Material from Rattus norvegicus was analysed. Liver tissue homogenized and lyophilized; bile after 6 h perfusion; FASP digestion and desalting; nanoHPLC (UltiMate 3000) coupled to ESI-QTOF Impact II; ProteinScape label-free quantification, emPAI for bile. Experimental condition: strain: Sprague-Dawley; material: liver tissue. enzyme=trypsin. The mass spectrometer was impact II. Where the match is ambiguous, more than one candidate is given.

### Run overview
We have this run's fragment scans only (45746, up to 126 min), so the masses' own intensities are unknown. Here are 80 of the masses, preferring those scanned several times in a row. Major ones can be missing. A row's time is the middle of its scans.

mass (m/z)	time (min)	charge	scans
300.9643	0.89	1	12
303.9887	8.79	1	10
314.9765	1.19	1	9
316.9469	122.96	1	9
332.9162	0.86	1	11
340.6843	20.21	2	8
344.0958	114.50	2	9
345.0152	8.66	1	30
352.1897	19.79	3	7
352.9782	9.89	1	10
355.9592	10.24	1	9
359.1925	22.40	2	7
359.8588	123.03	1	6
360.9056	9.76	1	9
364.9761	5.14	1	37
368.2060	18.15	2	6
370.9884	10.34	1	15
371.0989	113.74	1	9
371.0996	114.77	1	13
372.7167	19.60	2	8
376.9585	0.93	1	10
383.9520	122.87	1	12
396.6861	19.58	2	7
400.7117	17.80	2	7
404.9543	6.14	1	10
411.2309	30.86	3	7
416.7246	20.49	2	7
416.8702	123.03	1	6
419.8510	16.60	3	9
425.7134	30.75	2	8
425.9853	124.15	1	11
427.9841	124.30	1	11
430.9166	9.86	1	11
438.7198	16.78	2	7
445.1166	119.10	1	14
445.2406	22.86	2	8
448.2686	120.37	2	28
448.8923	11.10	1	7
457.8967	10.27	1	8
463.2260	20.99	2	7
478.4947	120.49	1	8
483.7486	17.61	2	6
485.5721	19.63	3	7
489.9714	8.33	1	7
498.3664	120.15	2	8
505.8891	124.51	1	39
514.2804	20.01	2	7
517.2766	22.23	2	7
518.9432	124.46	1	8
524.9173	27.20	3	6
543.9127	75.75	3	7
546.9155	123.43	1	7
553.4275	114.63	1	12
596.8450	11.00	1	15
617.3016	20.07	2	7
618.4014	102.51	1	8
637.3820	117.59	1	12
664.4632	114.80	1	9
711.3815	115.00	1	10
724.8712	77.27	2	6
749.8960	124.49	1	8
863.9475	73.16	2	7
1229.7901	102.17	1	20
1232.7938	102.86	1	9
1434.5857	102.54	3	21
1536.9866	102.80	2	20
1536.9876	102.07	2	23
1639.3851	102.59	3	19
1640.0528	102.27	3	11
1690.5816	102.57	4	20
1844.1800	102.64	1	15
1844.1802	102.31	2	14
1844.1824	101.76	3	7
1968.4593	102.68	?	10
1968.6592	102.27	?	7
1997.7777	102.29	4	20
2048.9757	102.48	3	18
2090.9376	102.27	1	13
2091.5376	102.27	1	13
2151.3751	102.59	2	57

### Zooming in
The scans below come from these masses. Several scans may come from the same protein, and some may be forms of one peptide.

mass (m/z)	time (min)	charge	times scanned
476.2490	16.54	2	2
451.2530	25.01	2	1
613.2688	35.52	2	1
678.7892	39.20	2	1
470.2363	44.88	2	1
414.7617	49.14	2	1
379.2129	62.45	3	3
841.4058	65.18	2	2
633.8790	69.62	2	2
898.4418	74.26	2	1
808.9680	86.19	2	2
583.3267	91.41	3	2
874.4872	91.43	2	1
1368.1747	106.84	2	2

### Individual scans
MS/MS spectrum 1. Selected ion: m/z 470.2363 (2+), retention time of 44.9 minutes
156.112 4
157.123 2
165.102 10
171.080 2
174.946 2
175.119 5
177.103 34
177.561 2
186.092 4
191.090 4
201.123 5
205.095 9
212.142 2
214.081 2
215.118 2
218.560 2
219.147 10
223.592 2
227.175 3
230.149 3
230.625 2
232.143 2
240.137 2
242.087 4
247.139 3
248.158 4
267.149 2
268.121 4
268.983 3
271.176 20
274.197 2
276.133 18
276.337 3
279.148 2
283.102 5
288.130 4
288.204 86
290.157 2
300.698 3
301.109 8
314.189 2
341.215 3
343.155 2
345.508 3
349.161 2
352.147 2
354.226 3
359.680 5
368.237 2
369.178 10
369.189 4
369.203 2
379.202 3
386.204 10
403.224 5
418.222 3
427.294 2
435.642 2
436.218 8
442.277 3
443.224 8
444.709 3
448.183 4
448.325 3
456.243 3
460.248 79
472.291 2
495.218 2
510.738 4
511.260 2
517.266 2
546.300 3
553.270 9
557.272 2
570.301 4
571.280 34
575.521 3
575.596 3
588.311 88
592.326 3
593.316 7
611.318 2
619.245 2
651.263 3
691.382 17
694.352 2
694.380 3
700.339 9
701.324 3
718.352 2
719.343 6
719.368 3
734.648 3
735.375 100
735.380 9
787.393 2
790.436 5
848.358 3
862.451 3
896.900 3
Peak annotations: y1 175.119, y2 288.204, y3 403.224, y4 460.248, y4(2+) 230.625, y5 588.311, y6 735.380, b2 205.095, y2-NH3 271.176, y3-NH3 386.204, y4-NH3 443.224, y5-H2O 570.301, y5-NH3 571.280, y6-NH3 718.352, y6-NH3(2+) 359.680, a2 177.103, FQ internal 276.133, FQGD internal 448.183
ID: GFFQGDIR (confident, 99%)
From: Long-chain-fatty-acid--CoA ligase 1 (Acsl1, P18163) (or a close relative)

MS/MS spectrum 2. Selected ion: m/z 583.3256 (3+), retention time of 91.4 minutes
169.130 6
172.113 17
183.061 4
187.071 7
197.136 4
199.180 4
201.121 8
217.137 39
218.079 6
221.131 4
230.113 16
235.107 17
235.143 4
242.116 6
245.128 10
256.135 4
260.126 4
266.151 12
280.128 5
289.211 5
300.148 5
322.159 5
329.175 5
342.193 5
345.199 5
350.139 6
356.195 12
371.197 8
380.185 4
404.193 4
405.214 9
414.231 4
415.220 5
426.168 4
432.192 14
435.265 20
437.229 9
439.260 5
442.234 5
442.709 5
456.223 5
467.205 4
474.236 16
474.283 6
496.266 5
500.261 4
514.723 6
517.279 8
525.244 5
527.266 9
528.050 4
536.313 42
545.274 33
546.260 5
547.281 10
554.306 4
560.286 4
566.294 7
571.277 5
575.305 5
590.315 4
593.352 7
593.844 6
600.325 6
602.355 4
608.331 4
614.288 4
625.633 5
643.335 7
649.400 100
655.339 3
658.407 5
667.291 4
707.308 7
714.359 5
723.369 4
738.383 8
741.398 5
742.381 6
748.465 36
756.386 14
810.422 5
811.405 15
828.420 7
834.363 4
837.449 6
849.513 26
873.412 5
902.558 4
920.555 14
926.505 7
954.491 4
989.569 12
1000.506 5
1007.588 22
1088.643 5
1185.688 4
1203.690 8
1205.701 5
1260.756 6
Peak annotations: y3 435.265, y4 536.313, y5 649.400, y6 748.465, y7 849.513, y8 920.555, y9 1007.588, y11 1203.690, y11(2+) 602.355, b2 245.128, b5 474.236, b6 545.274, b8 741.398, b9 828.420, b11 1000.506, y8-H2O 902.558, y9-H2O 989.569, y10-H2O 1088.643, y11-H2O 1185.688, y11-H2O(2+) 593.352, y11-NH3(2+) 593.844, b5-H2O 456.223, b6-H2O 527.266, b8-H2O 723.369, b9-H2O 810.422, a2 217.137, a6 517.279, TV internal 201.121, TGA internal 230.113
ID: MITGAAPVSATVLTFLR (confident, 99%)
From: Long-chain-fatty-acid--CoA ligase 1 (Acsl1, P18163)

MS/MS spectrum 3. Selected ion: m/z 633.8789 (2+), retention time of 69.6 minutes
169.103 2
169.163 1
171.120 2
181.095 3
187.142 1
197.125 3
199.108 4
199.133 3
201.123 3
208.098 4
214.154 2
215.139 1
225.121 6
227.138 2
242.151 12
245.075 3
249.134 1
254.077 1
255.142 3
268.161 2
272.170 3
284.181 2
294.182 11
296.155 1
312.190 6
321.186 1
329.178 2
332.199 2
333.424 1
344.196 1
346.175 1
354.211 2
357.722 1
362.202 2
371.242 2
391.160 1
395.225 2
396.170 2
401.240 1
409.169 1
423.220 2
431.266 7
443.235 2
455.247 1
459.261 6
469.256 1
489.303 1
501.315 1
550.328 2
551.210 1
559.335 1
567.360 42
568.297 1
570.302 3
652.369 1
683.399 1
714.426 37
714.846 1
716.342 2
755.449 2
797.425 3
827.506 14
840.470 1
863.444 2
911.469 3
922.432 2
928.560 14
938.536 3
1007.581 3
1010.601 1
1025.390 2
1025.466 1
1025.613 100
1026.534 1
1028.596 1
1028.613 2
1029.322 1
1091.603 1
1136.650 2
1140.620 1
Peak annotations: y2 272.170, y3 371.242, y5 567.360, y5(2+) 284.181, y6 714.426, y6(2+) 357.722, y7 827.506, y8 928.560, y9 1025.613, b2 242.151, y2-NH3 255.142, y3-NH3 354.211, y5-NH3 550.328, y10-NH3 1136.650, b2-NH3 225.121, b3-H2O 321.186, b4-NH3 423.220, a2 214.154, PT-H2O internal 181.095, TI-CO internal 187.142, PT internal 199.108, TI internal 215.139, PTI-H2O internal 294.182, PTI internal 312.190, FPV internal 344.196, PTIF internal 459.261
ID: LQPTIFPVVPR (confident, 99%)
From: Long-chain-fatty-acid--CoA ligase 1 (Acsl1, P18163)

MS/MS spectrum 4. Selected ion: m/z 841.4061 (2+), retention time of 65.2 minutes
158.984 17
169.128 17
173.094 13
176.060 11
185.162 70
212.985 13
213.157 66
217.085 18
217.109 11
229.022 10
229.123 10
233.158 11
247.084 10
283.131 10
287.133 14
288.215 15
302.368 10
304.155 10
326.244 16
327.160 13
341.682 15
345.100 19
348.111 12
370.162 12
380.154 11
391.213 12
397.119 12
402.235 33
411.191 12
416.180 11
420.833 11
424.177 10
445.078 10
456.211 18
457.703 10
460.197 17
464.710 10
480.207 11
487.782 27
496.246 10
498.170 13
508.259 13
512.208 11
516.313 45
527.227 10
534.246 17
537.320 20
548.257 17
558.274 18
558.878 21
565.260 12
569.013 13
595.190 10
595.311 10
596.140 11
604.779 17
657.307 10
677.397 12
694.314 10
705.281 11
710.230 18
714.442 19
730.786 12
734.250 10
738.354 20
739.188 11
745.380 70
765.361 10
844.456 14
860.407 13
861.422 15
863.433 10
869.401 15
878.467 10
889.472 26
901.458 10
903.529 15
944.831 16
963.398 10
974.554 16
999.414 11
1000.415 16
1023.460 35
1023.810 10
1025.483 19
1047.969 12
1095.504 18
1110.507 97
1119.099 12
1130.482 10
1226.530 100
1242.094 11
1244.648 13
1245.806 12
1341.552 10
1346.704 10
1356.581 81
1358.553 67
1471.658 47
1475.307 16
Peak annotations: y4 516.313, y6 745.380, y7 860.407, y8 1023.460, y9 1110.507, y11 1356.581, b2 213.157, b3 326.244, y2-NH3 287.133, a2 185.162
ID: IVIMDSYDNDLVER (confident, 99%)
From: Long-chain-fatty-acid--CoA ligase 1 (Acsl1, P18163)

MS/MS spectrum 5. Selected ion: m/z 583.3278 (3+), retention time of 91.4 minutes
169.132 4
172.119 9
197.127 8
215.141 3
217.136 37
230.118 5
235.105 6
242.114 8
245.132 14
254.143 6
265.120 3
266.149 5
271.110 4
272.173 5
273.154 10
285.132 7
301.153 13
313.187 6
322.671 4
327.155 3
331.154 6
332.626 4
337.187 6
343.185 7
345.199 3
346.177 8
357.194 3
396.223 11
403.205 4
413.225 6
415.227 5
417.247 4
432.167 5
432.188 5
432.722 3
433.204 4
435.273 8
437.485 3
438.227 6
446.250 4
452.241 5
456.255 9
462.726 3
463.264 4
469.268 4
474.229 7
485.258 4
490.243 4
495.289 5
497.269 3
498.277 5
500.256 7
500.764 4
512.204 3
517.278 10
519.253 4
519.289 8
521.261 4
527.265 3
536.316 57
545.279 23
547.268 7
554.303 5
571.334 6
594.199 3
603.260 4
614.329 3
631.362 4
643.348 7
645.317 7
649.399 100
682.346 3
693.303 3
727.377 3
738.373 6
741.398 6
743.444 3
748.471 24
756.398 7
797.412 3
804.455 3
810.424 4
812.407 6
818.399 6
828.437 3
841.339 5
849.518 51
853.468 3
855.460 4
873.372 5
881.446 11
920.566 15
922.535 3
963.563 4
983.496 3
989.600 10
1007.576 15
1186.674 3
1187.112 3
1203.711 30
Same precursor as scan 2 and at about the same time. Recurring here: scan 2's y3, y4, y5, y6, y7, y8, y9 and y11.
Peak annotations: y3 435.273, y4 536.316, y5 649.399, y6 748.471, y7 849.518, y8 920.566, y9 1007.576, y11 1203.711, b2 245.132, b3 346.177, b4 403.205, b5 474.229, b6 545.279, b8 741.398, b9 828.437, y4-NH3 519.289, y9-H2O(2+) 495.289, y11-NH3 1186.674, b6-H2O 527.265, b9-H2O 810.424, b10-H2O 881.446, a2 217.136, a6 517.278, PV-CO internal 169.132, PV internal 197.127, IT internal 215.141, TGAA internal 301.153
ID: MITGAAPVSATVLTFLR (confident, 99%)
From: Long-chain-fatty-acid--CoA ligase 1 (Acsl1, P18163)

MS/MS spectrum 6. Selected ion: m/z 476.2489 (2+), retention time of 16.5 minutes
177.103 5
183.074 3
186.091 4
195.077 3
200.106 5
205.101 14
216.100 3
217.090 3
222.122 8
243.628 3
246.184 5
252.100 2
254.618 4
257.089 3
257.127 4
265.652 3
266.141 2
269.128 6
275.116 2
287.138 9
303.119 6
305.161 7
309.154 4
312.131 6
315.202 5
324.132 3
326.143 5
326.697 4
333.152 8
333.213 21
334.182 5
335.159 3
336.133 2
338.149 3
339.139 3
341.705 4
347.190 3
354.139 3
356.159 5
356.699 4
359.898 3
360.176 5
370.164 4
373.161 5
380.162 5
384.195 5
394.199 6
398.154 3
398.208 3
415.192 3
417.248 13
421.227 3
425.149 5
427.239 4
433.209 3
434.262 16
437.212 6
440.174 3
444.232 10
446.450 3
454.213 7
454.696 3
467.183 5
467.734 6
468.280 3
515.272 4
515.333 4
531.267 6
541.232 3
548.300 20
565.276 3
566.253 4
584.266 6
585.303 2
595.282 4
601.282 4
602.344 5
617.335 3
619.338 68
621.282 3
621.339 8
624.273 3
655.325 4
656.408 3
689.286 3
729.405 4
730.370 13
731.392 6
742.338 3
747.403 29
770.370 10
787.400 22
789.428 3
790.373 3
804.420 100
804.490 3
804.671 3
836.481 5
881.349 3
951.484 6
Peak annotations: y2 246.184, y3 333.213, y4 434.262, y5 548.300, y6 619.338, y7 747.403, y8 804.420, b3 333.152, y3-H2O 315.202, y5-H2O(2+) 265.652, y5-NH3(2+) 266.141, y7-NH3 730.370, y8-NH3 787.400, y8-NH3(2+) 394.199, b6-H2O 601.282, b7-NH3 689.286, a2 177.103, a3 305.161, precursor-NH3(2+) 467.734, precursor 951.484, QANT internal 415.192
ID: FGQANTSVK (confident, 99%)
From: Long-chain-fatty-acid--CoA ligase 1 (Acsl1, P18163)

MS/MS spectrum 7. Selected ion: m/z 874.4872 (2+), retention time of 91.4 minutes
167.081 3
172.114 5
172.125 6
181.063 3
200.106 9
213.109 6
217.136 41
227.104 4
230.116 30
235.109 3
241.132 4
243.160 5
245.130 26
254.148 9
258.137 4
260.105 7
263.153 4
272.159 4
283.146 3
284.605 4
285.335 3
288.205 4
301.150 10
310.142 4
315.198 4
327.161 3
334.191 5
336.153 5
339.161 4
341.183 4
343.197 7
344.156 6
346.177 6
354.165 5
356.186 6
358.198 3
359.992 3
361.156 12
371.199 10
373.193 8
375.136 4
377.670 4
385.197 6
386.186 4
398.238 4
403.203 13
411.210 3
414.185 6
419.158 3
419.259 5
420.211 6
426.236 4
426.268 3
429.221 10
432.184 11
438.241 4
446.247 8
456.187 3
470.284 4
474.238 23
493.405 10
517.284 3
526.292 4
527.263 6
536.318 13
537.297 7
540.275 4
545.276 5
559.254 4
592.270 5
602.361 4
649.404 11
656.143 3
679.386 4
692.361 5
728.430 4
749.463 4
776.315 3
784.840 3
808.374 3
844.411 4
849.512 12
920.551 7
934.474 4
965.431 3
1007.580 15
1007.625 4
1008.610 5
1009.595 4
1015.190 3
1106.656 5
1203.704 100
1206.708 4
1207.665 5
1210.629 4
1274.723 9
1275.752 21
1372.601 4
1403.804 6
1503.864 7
Same neutral mass as scan 5, at another charge and at about the same time. Recurring here: scan 5's b5, b6, y4, y5, y7, y8, y9 and y11.
Peak annotations: y2 288.205, y4 536.318, y5 649.404, y7 849.512, y8 920.551, y9 1007.580, y10 1106.656, y11 1203.704, y11(2+) 602.361, y12 1274.723, y15 1503.864, b2 245.130, b3 346.177, b4 403.203, b5 474.238, b6 545.276, b4-H2O 385.197, b6-H2O 527.263, a2 217.136, a6 517.284, ITG-H2O internal 254.148, ITG internal 272.159, TGAA internal 301.150, ITGA internal 343.197
ID: MITGAAPVSATVLTFLR (confident, 99%)
From: Long-chain-fatty-acid--CoA ligase 1 (Acsl1, P18163)

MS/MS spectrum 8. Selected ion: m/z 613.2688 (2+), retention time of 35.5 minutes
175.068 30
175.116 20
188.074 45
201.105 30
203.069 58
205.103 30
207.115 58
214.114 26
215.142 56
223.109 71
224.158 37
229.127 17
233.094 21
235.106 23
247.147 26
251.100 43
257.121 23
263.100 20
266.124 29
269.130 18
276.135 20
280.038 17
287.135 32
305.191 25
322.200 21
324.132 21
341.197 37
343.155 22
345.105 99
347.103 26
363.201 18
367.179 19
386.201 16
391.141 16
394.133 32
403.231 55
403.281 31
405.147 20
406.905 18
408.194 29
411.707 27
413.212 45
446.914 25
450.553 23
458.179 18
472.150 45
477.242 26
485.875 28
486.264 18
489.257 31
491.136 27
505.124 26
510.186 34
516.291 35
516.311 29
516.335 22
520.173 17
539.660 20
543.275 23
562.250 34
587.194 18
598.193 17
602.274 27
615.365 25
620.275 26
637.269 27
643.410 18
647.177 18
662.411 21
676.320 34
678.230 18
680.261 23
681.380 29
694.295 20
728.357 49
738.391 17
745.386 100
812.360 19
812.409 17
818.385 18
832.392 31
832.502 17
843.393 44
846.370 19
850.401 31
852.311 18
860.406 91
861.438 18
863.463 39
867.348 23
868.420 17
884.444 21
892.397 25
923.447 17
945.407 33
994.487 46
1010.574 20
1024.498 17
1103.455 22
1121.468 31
Compared with scan 4, this peptide measures about 456.27 Da lighter. Recurring here: scan 4's y4, y6 and y7.
Peak annotations: y1 175.116, y3 403.231, y4 516.311, y6 745.386, y7 860.406, b2 203.069, y2-NH3 287.135, y3-NH3 386.201, y6-NH3 728.357, y7-NH3 843.393, a2 175.068
ID: DSYDNDLVER (confident, 99%)
From: Long-chain-fatty-acid--CoA ligase 1 (Acsl1, P18163)

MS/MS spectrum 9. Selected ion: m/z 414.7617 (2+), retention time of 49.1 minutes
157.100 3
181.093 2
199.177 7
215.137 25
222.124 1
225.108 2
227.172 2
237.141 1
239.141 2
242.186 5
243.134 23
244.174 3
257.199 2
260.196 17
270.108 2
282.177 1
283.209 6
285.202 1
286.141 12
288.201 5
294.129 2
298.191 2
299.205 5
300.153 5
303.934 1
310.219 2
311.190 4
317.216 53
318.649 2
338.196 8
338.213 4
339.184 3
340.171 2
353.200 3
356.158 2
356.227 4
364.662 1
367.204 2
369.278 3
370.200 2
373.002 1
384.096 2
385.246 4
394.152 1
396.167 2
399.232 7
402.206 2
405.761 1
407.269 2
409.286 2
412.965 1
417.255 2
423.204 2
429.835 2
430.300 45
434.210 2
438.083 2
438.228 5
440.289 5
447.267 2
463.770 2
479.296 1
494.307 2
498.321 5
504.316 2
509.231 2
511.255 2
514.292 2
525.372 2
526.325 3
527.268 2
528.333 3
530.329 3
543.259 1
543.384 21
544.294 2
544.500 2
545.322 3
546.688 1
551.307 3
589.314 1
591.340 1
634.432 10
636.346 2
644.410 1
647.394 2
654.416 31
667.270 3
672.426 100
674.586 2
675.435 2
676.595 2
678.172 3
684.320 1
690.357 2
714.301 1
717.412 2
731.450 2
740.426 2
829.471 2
Peak annotations: y2 260.196, y3 317.216, y4 430.300, y5 543.384, y6 672.426, b2 157.100, b3 286.141, y2-H2O 242.186, y3-H2O 299.205, y6-H2O 654.416, precursor-H2O(2+) 405.761, EI-CO internal 215.137, EI internal 243.134
ID: GVEIIGLK (confident, 98%)
From: Long-chain-fatty-acid--CoA ligase 1 (Acsl1, P18163)

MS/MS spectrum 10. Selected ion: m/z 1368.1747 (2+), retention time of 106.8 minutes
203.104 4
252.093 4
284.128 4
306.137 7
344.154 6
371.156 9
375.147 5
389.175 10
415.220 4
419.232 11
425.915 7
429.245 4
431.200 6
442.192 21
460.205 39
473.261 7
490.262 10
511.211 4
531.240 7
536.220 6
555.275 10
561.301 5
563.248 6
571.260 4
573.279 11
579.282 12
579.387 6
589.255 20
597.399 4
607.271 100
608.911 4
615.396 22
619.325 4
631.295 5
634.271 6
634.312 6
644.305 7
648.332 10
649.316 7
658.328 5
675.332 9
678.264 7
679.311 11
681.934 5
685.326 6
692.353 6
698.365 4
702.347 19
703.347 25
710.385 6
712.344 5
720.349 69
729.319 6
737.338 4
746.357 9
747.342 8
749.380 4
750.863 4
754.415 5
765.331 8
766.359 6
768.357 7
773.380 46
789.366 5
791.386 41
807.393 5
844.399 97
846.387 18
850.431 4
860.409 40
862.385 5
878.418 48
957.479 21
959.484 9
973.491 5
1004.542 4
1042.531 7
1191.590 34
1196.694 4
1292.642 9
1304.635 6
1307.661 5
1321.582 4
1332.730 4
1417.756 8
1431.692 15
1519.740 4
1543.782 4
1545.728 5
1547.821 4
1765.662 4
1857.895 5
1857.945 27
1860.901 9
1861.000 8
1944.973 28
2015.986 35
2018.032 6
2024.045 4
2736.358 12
Peak annotations: y5 634.271, y6 747.342, y7 844.399, y8 957.479, y10 1191.590, y12 1417.756, y16 1857.945, y17 1944.973, y18 2015.986, b5 460.205, b6 607.271, b7 720.349, b8 791.386, b9 878.418, b14 1431.692, b3-H2O 284.128, b4-H2O 371.156, b5-H2O 442.192, b6-H2O 589.255, b7-H2O 702.347, b8-H2O 773.380, b9-H2O 860.409, a9 850.431
ID: ATESAFIASPEDVLISFLPLAHMFE (confident, 99%)
From: Long-chain-fatty-acid--CoA ligase 1 (Acsl1, P18163)

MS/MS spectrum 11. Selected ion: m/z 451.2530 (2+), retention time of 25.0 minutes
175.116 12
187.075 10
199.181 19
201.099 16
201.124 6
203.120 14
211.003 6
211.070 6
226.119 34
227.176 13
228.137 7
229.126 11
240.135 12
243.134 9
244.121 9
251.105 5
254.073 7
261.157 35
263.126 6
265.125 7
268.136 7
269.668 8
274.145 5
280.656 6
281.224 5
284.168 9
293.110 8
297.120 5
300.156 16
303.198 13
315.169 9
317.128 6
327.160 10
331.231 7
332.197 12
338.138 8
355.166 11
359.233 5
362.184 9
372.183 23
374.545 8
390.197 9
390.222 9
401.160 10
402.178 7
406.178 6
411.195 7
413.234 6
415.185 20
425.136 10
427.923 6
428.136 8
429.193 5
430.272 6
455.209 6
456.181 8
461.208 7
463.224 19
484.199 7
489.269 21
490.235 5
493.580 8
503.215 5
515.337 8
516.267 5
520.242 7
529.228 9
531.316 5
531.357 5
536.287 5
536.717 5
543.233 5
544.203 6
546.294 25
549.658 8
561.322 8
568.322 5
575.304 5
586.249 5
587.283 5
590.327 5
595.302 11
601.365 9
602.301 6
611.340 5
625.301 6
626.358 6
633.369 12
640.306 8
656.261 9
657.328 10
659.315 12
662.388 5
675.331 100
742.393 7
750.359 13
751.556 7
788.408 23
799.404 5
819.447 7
Peak annotations: y2 261.157, y3 390.197, y4 489.269, y5 546.294, y6 675.331, y7 788.408, b2 227.176, b4 413.234, y3-H2O 372.183, y6-H2O 657.328, a2 199.181, LEG internal 300.156, EGVE internal 415.185
ID: LLEGVENK (confident, 99%)
From: Long-chain-fatty-acid--CoA ligase 1 (Acsl1, P18163)

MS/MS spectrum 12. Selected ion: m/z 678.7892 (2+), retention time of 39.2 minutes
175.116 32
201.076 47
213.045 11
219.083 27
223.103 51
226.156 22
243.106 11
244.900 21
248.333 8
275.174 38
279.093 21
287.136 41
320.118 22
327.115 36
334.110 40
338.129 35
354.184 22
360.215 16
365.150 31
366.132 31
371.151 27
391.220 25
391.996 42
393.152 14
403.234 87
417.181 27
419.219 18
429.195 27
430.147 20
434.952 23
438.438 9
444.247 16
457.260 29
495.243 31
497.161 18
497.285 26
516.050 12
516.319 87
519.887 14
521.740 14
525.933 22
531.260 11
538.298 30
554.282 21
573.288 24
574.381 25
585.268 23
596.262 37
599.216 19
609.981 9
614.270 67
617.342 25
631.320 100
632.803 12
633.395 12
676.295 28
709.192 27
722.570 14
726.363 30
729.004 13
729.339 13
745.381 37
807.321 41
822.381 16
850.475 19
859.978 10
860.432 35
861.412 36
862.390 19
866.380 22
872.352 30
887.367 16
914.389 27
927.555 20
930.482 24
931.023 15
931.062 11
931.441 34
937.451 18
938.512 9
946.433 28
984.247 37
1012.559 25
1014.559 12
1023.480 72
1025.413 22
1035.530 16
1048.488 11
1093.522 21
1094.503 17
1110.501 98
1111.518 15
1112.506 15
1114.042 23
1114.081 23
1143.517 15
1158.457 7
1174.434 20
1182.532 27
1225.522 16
Relative to scan 8, the neutral mass is about 131.04 Da heavier. Shared peaks include scan 8's y1, y3, y4 and y6. Shifted by that mass: scan 8's b2 to 334.110 (b3 here).
Peak annotations: y1 175.116, y3 403.234, y4 516.319, y6 745.381, y8 1023.480, y9 1110.501, y10 1225.522, b3 334.110, b4 497.161, y2-NH3 287.136, a2 219.083
ID: MDSYDNDLVER (confident, 99%)
From: Long-chain-fatty-acid--CoA ligase 1 (Acsl1, P18163)

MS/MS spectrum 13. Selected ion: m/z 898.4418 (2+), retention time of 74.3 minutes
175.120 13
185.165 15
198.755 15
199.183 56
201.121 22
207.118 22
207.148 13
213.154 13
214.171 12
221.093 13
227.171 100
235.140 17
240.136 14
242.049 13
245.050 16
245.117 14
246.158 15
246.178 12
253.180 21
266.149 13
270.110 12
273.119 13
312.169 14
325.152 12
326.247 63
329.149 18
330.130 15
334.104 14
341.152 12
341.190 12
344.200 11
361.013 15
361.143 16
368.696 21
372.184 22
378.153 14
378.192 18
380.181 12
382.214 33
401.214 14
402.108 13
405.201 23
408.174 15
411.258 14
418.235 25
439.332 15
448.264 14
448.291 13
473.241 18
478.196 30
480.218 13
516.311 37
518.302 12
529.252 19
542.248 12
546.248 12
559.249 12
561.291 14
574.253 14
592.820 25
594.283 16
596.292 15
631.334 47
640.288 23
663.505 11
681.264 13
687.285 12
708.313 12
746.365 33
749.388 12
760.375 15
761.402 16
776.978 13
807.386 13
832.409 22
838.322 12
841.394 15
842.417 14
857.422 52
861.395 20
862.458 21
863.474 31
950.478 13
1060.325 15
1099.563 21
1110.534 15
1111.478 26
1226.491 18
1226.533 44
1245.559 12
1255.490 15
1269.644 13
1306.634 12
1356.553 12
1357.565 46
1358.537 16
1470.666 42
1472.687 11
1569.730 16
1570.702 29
Peak annotations: y1 175.120, y4 516.311, y5 631.334, y6 746.365, y7 861.395, y9 1111.478, y10 1226.533, y11 1357.565, y12 1470.666, y13 1569.730, b2 227.171, b3 326.247, b4 439.332, a2 199.183, VIM internal 344.200
ID: IIVIMDSYDN[Deamidated]DLVER (confident, 99%)
From: Long-chain-fatty-acid--CoA ligase 1 (Acsl1, P18163)

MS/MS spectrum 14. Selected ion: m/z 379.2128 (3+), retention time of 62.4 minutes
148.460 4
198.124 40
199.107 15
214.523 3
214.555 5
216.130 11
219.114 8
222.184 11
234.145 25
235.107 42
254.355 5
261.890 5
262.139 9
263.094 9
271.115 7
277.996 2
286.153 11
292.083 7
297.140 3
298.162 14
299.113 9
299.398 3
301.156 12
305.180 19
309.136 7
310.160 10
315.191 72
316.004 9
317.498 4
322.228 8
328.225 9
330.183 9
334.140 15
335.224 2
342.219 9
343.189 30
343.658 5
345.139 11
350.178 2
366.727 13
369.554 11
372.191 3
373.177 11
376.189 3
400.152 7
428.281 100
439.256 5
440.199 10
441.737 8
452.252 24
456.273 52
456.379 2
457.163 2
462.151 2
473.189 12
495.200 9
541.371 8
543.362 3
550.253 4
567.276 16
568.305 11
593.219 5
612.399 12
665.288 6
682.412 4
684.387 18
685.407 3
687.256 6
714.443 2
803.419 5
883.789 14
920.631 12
Peak annotations: y2 234.145, y3 305.180, y4 452.252, y5 567.276, b2 343.189, b3 456.273, b5 684.387, y5-NH3 550.253, a2 315.191, a3 428.281, FA internal 219.114, DFA internal 334.140, LDF internal 376.189
ID: RWLLDFASK (confident, 99%)
From: Long-chain-fatty-acid--CoA ligase 1 (Acsl1, P18163)

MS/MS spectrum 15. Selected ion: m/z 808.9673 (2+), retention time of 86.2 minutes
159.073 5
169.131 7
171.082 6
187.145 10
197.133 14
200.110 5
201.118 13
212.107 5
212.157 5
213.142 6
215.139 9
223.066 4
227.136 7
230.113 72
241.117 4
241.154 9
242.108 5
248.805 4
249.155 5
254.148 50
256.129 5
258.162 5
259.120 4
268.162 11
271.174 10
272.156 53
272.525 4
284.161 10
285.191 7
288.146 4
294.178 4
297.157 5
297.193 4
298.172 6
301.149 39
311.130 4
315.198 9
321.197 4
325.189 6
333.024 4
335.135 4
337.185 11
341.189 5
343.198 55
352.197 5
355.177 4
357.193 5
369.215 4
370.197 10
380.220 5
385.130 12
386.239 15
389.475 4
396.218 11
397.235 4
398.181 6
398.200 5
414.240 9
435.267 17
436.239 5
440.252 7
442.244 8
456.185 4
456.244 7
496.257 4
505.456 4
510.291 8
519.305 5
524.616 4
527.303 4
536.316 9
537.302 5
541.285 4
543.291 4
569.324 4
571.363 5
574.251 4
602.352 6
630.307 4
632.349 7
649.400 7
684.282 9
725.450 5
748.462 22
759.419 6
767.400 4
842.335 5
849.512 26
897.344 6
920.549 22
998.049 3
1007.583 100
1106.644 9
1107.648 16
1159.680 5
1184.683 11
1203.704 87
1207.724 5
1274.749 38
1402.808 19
Against scan 2, this peptide measures about 131.03 Da lighter. Shared peaks include that scan's y4, y5, y6, y7, y8, y9, y11 and y11(2+). Moved by the same mass: that scan's b5 to 343.198 (b4 here), b6 to 414.240 (b5 here).
Peak annotations: y3 435.267, y4 536.316, y5 649.400, y6 748.462, y7 849.512, y8 920.549, y9 1007.583, y10 1106.644, y11 1203.704, y11(2+) 602.352, y12 1274.749, y14 1402.808, b2 215.139, b3 272.156, b4 343.198, b5 414.240, y2-NH3 271.174, b3-H2O 254.148, b4-H2O 325.189, b5-H2O 396.218, a2 187.145, a5 386.239, TGA internal 230.113, APV internal 268.162, PVS internal 284.161, GAAP internal 297.157, TGAA internal 301.149, PVSAT internal 456.244
ID: ITGAAPVSATVLTFLR (confident, 99%)
From: Long-chain-fatty-acid--CoA ligase 1 (Acsl1, P18163)

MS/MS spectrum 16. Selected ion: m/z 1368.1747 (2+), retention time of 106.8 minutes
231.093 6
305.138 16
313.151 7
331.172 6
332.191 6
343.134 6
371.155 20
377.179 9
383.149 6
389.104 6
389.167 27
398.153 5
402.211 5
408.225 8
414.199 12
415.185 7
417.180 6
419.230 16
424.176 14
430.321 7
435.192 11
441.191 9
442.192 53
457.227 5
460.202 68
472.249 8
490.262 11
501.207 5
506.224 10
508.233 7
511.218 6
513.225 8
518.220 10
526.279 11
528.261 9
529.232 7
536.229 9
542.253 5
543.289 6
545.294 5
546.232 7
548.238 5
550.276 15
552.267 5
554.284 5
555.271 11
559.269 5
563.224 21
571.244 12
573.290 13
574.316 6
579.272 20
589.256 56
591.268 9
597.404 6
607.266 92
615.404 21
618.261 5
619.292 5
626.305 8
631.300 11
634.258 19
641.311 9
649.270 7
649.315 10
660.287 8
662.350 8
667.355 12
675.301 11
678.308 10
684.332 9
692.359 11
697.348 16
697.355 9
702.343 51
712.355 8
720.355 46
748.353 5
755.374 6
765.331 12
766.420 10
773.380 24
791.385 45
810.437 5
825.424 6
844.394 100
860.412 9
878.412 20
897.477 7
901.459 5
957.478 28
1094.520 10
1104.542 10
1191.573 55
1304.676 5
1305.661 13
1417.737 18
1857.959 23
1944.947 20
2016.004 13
The same precursor as scan 10 and at about the same time. Shared peaks include scan 10's y5, y7, y8, y10, y12, y16, y17 and y18.
Peak annotations: y4 563.224, y5 634.258, y7 844.394, y8 957.478, y9 1104.542, y10 1191.573, y11 1304.676, y12 1417.737, y16 1857.959, y17 1944.947, y18 2016.004, b4 389.167, b5 460.202, b6 607.266, b7 720.355, b8 791.385, b9 878.412, b4-H2O 371.155, b5-H2O 442.192, b6-H2O 589.256, b7-H2O 702.343, b8-H2O 773.380, b9-H2O 860.412, a6 579.272, a7 692.359, PEDV internal 441.191, EDVL internal 457.227, PLAHM internal 550.276, PLAHMF internal 697.348
ID: ATESAFIASPEDVLISFLPLAHMFE (confident, 99%)
From: Long-chain-fatty-acid--CoA ligase 1 (Acsl1, P18163)

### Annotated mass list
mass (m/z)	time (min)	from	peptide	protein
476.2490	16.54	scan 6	FGQANTSVK	Acsl1
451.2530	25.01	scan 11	LLEGVENK	Acsl1
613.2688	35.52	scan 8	DSYDNDLVER	Acsl1
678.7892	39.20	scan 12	MDSYDNDLVER	Acsl1
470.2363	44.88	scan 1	GFFQGDIR	Acsl1 (or a close relative)
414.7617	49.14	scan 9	GVEIIGLK	Acsl1
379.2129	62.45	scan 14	RWLLDFASK	Acsl1
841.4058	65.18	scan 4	IVIMDSYDNDLVER	Acsl1
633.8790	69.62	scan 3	LQPTIFPVVPR	Acsl1
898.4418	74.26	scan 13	IIVIMDSYDN[Deamidated]DLVER	Acsl1
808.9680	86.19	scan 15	ITGAAPVSATVLTFLR	Acsl1
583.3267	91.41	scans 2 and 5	MITGAAPVSATVLTFLR	Acsl1
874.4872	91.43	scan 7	MITGAAPVSATVLTFLR	Acsl1
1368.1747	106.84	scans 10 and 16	ATESAFIASPEDVLISFLPLAHMFE	Acsl1

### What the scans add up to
- Scans 1, 2, 3, 4, 5, 6, 7, 8, 9, 10, 11, 12, 13, 14, 15 and 16: 13 peptides of Long-chain-fatty-acid--CoA ligase 1 (Acsl1, P18163). These scans cover residues 210-217, 224-238, 243-250, 304-328, 343-350, 359-369, 379-396 and 432-448 of its 699 residues. 1 of the peptides could also come from a close relative.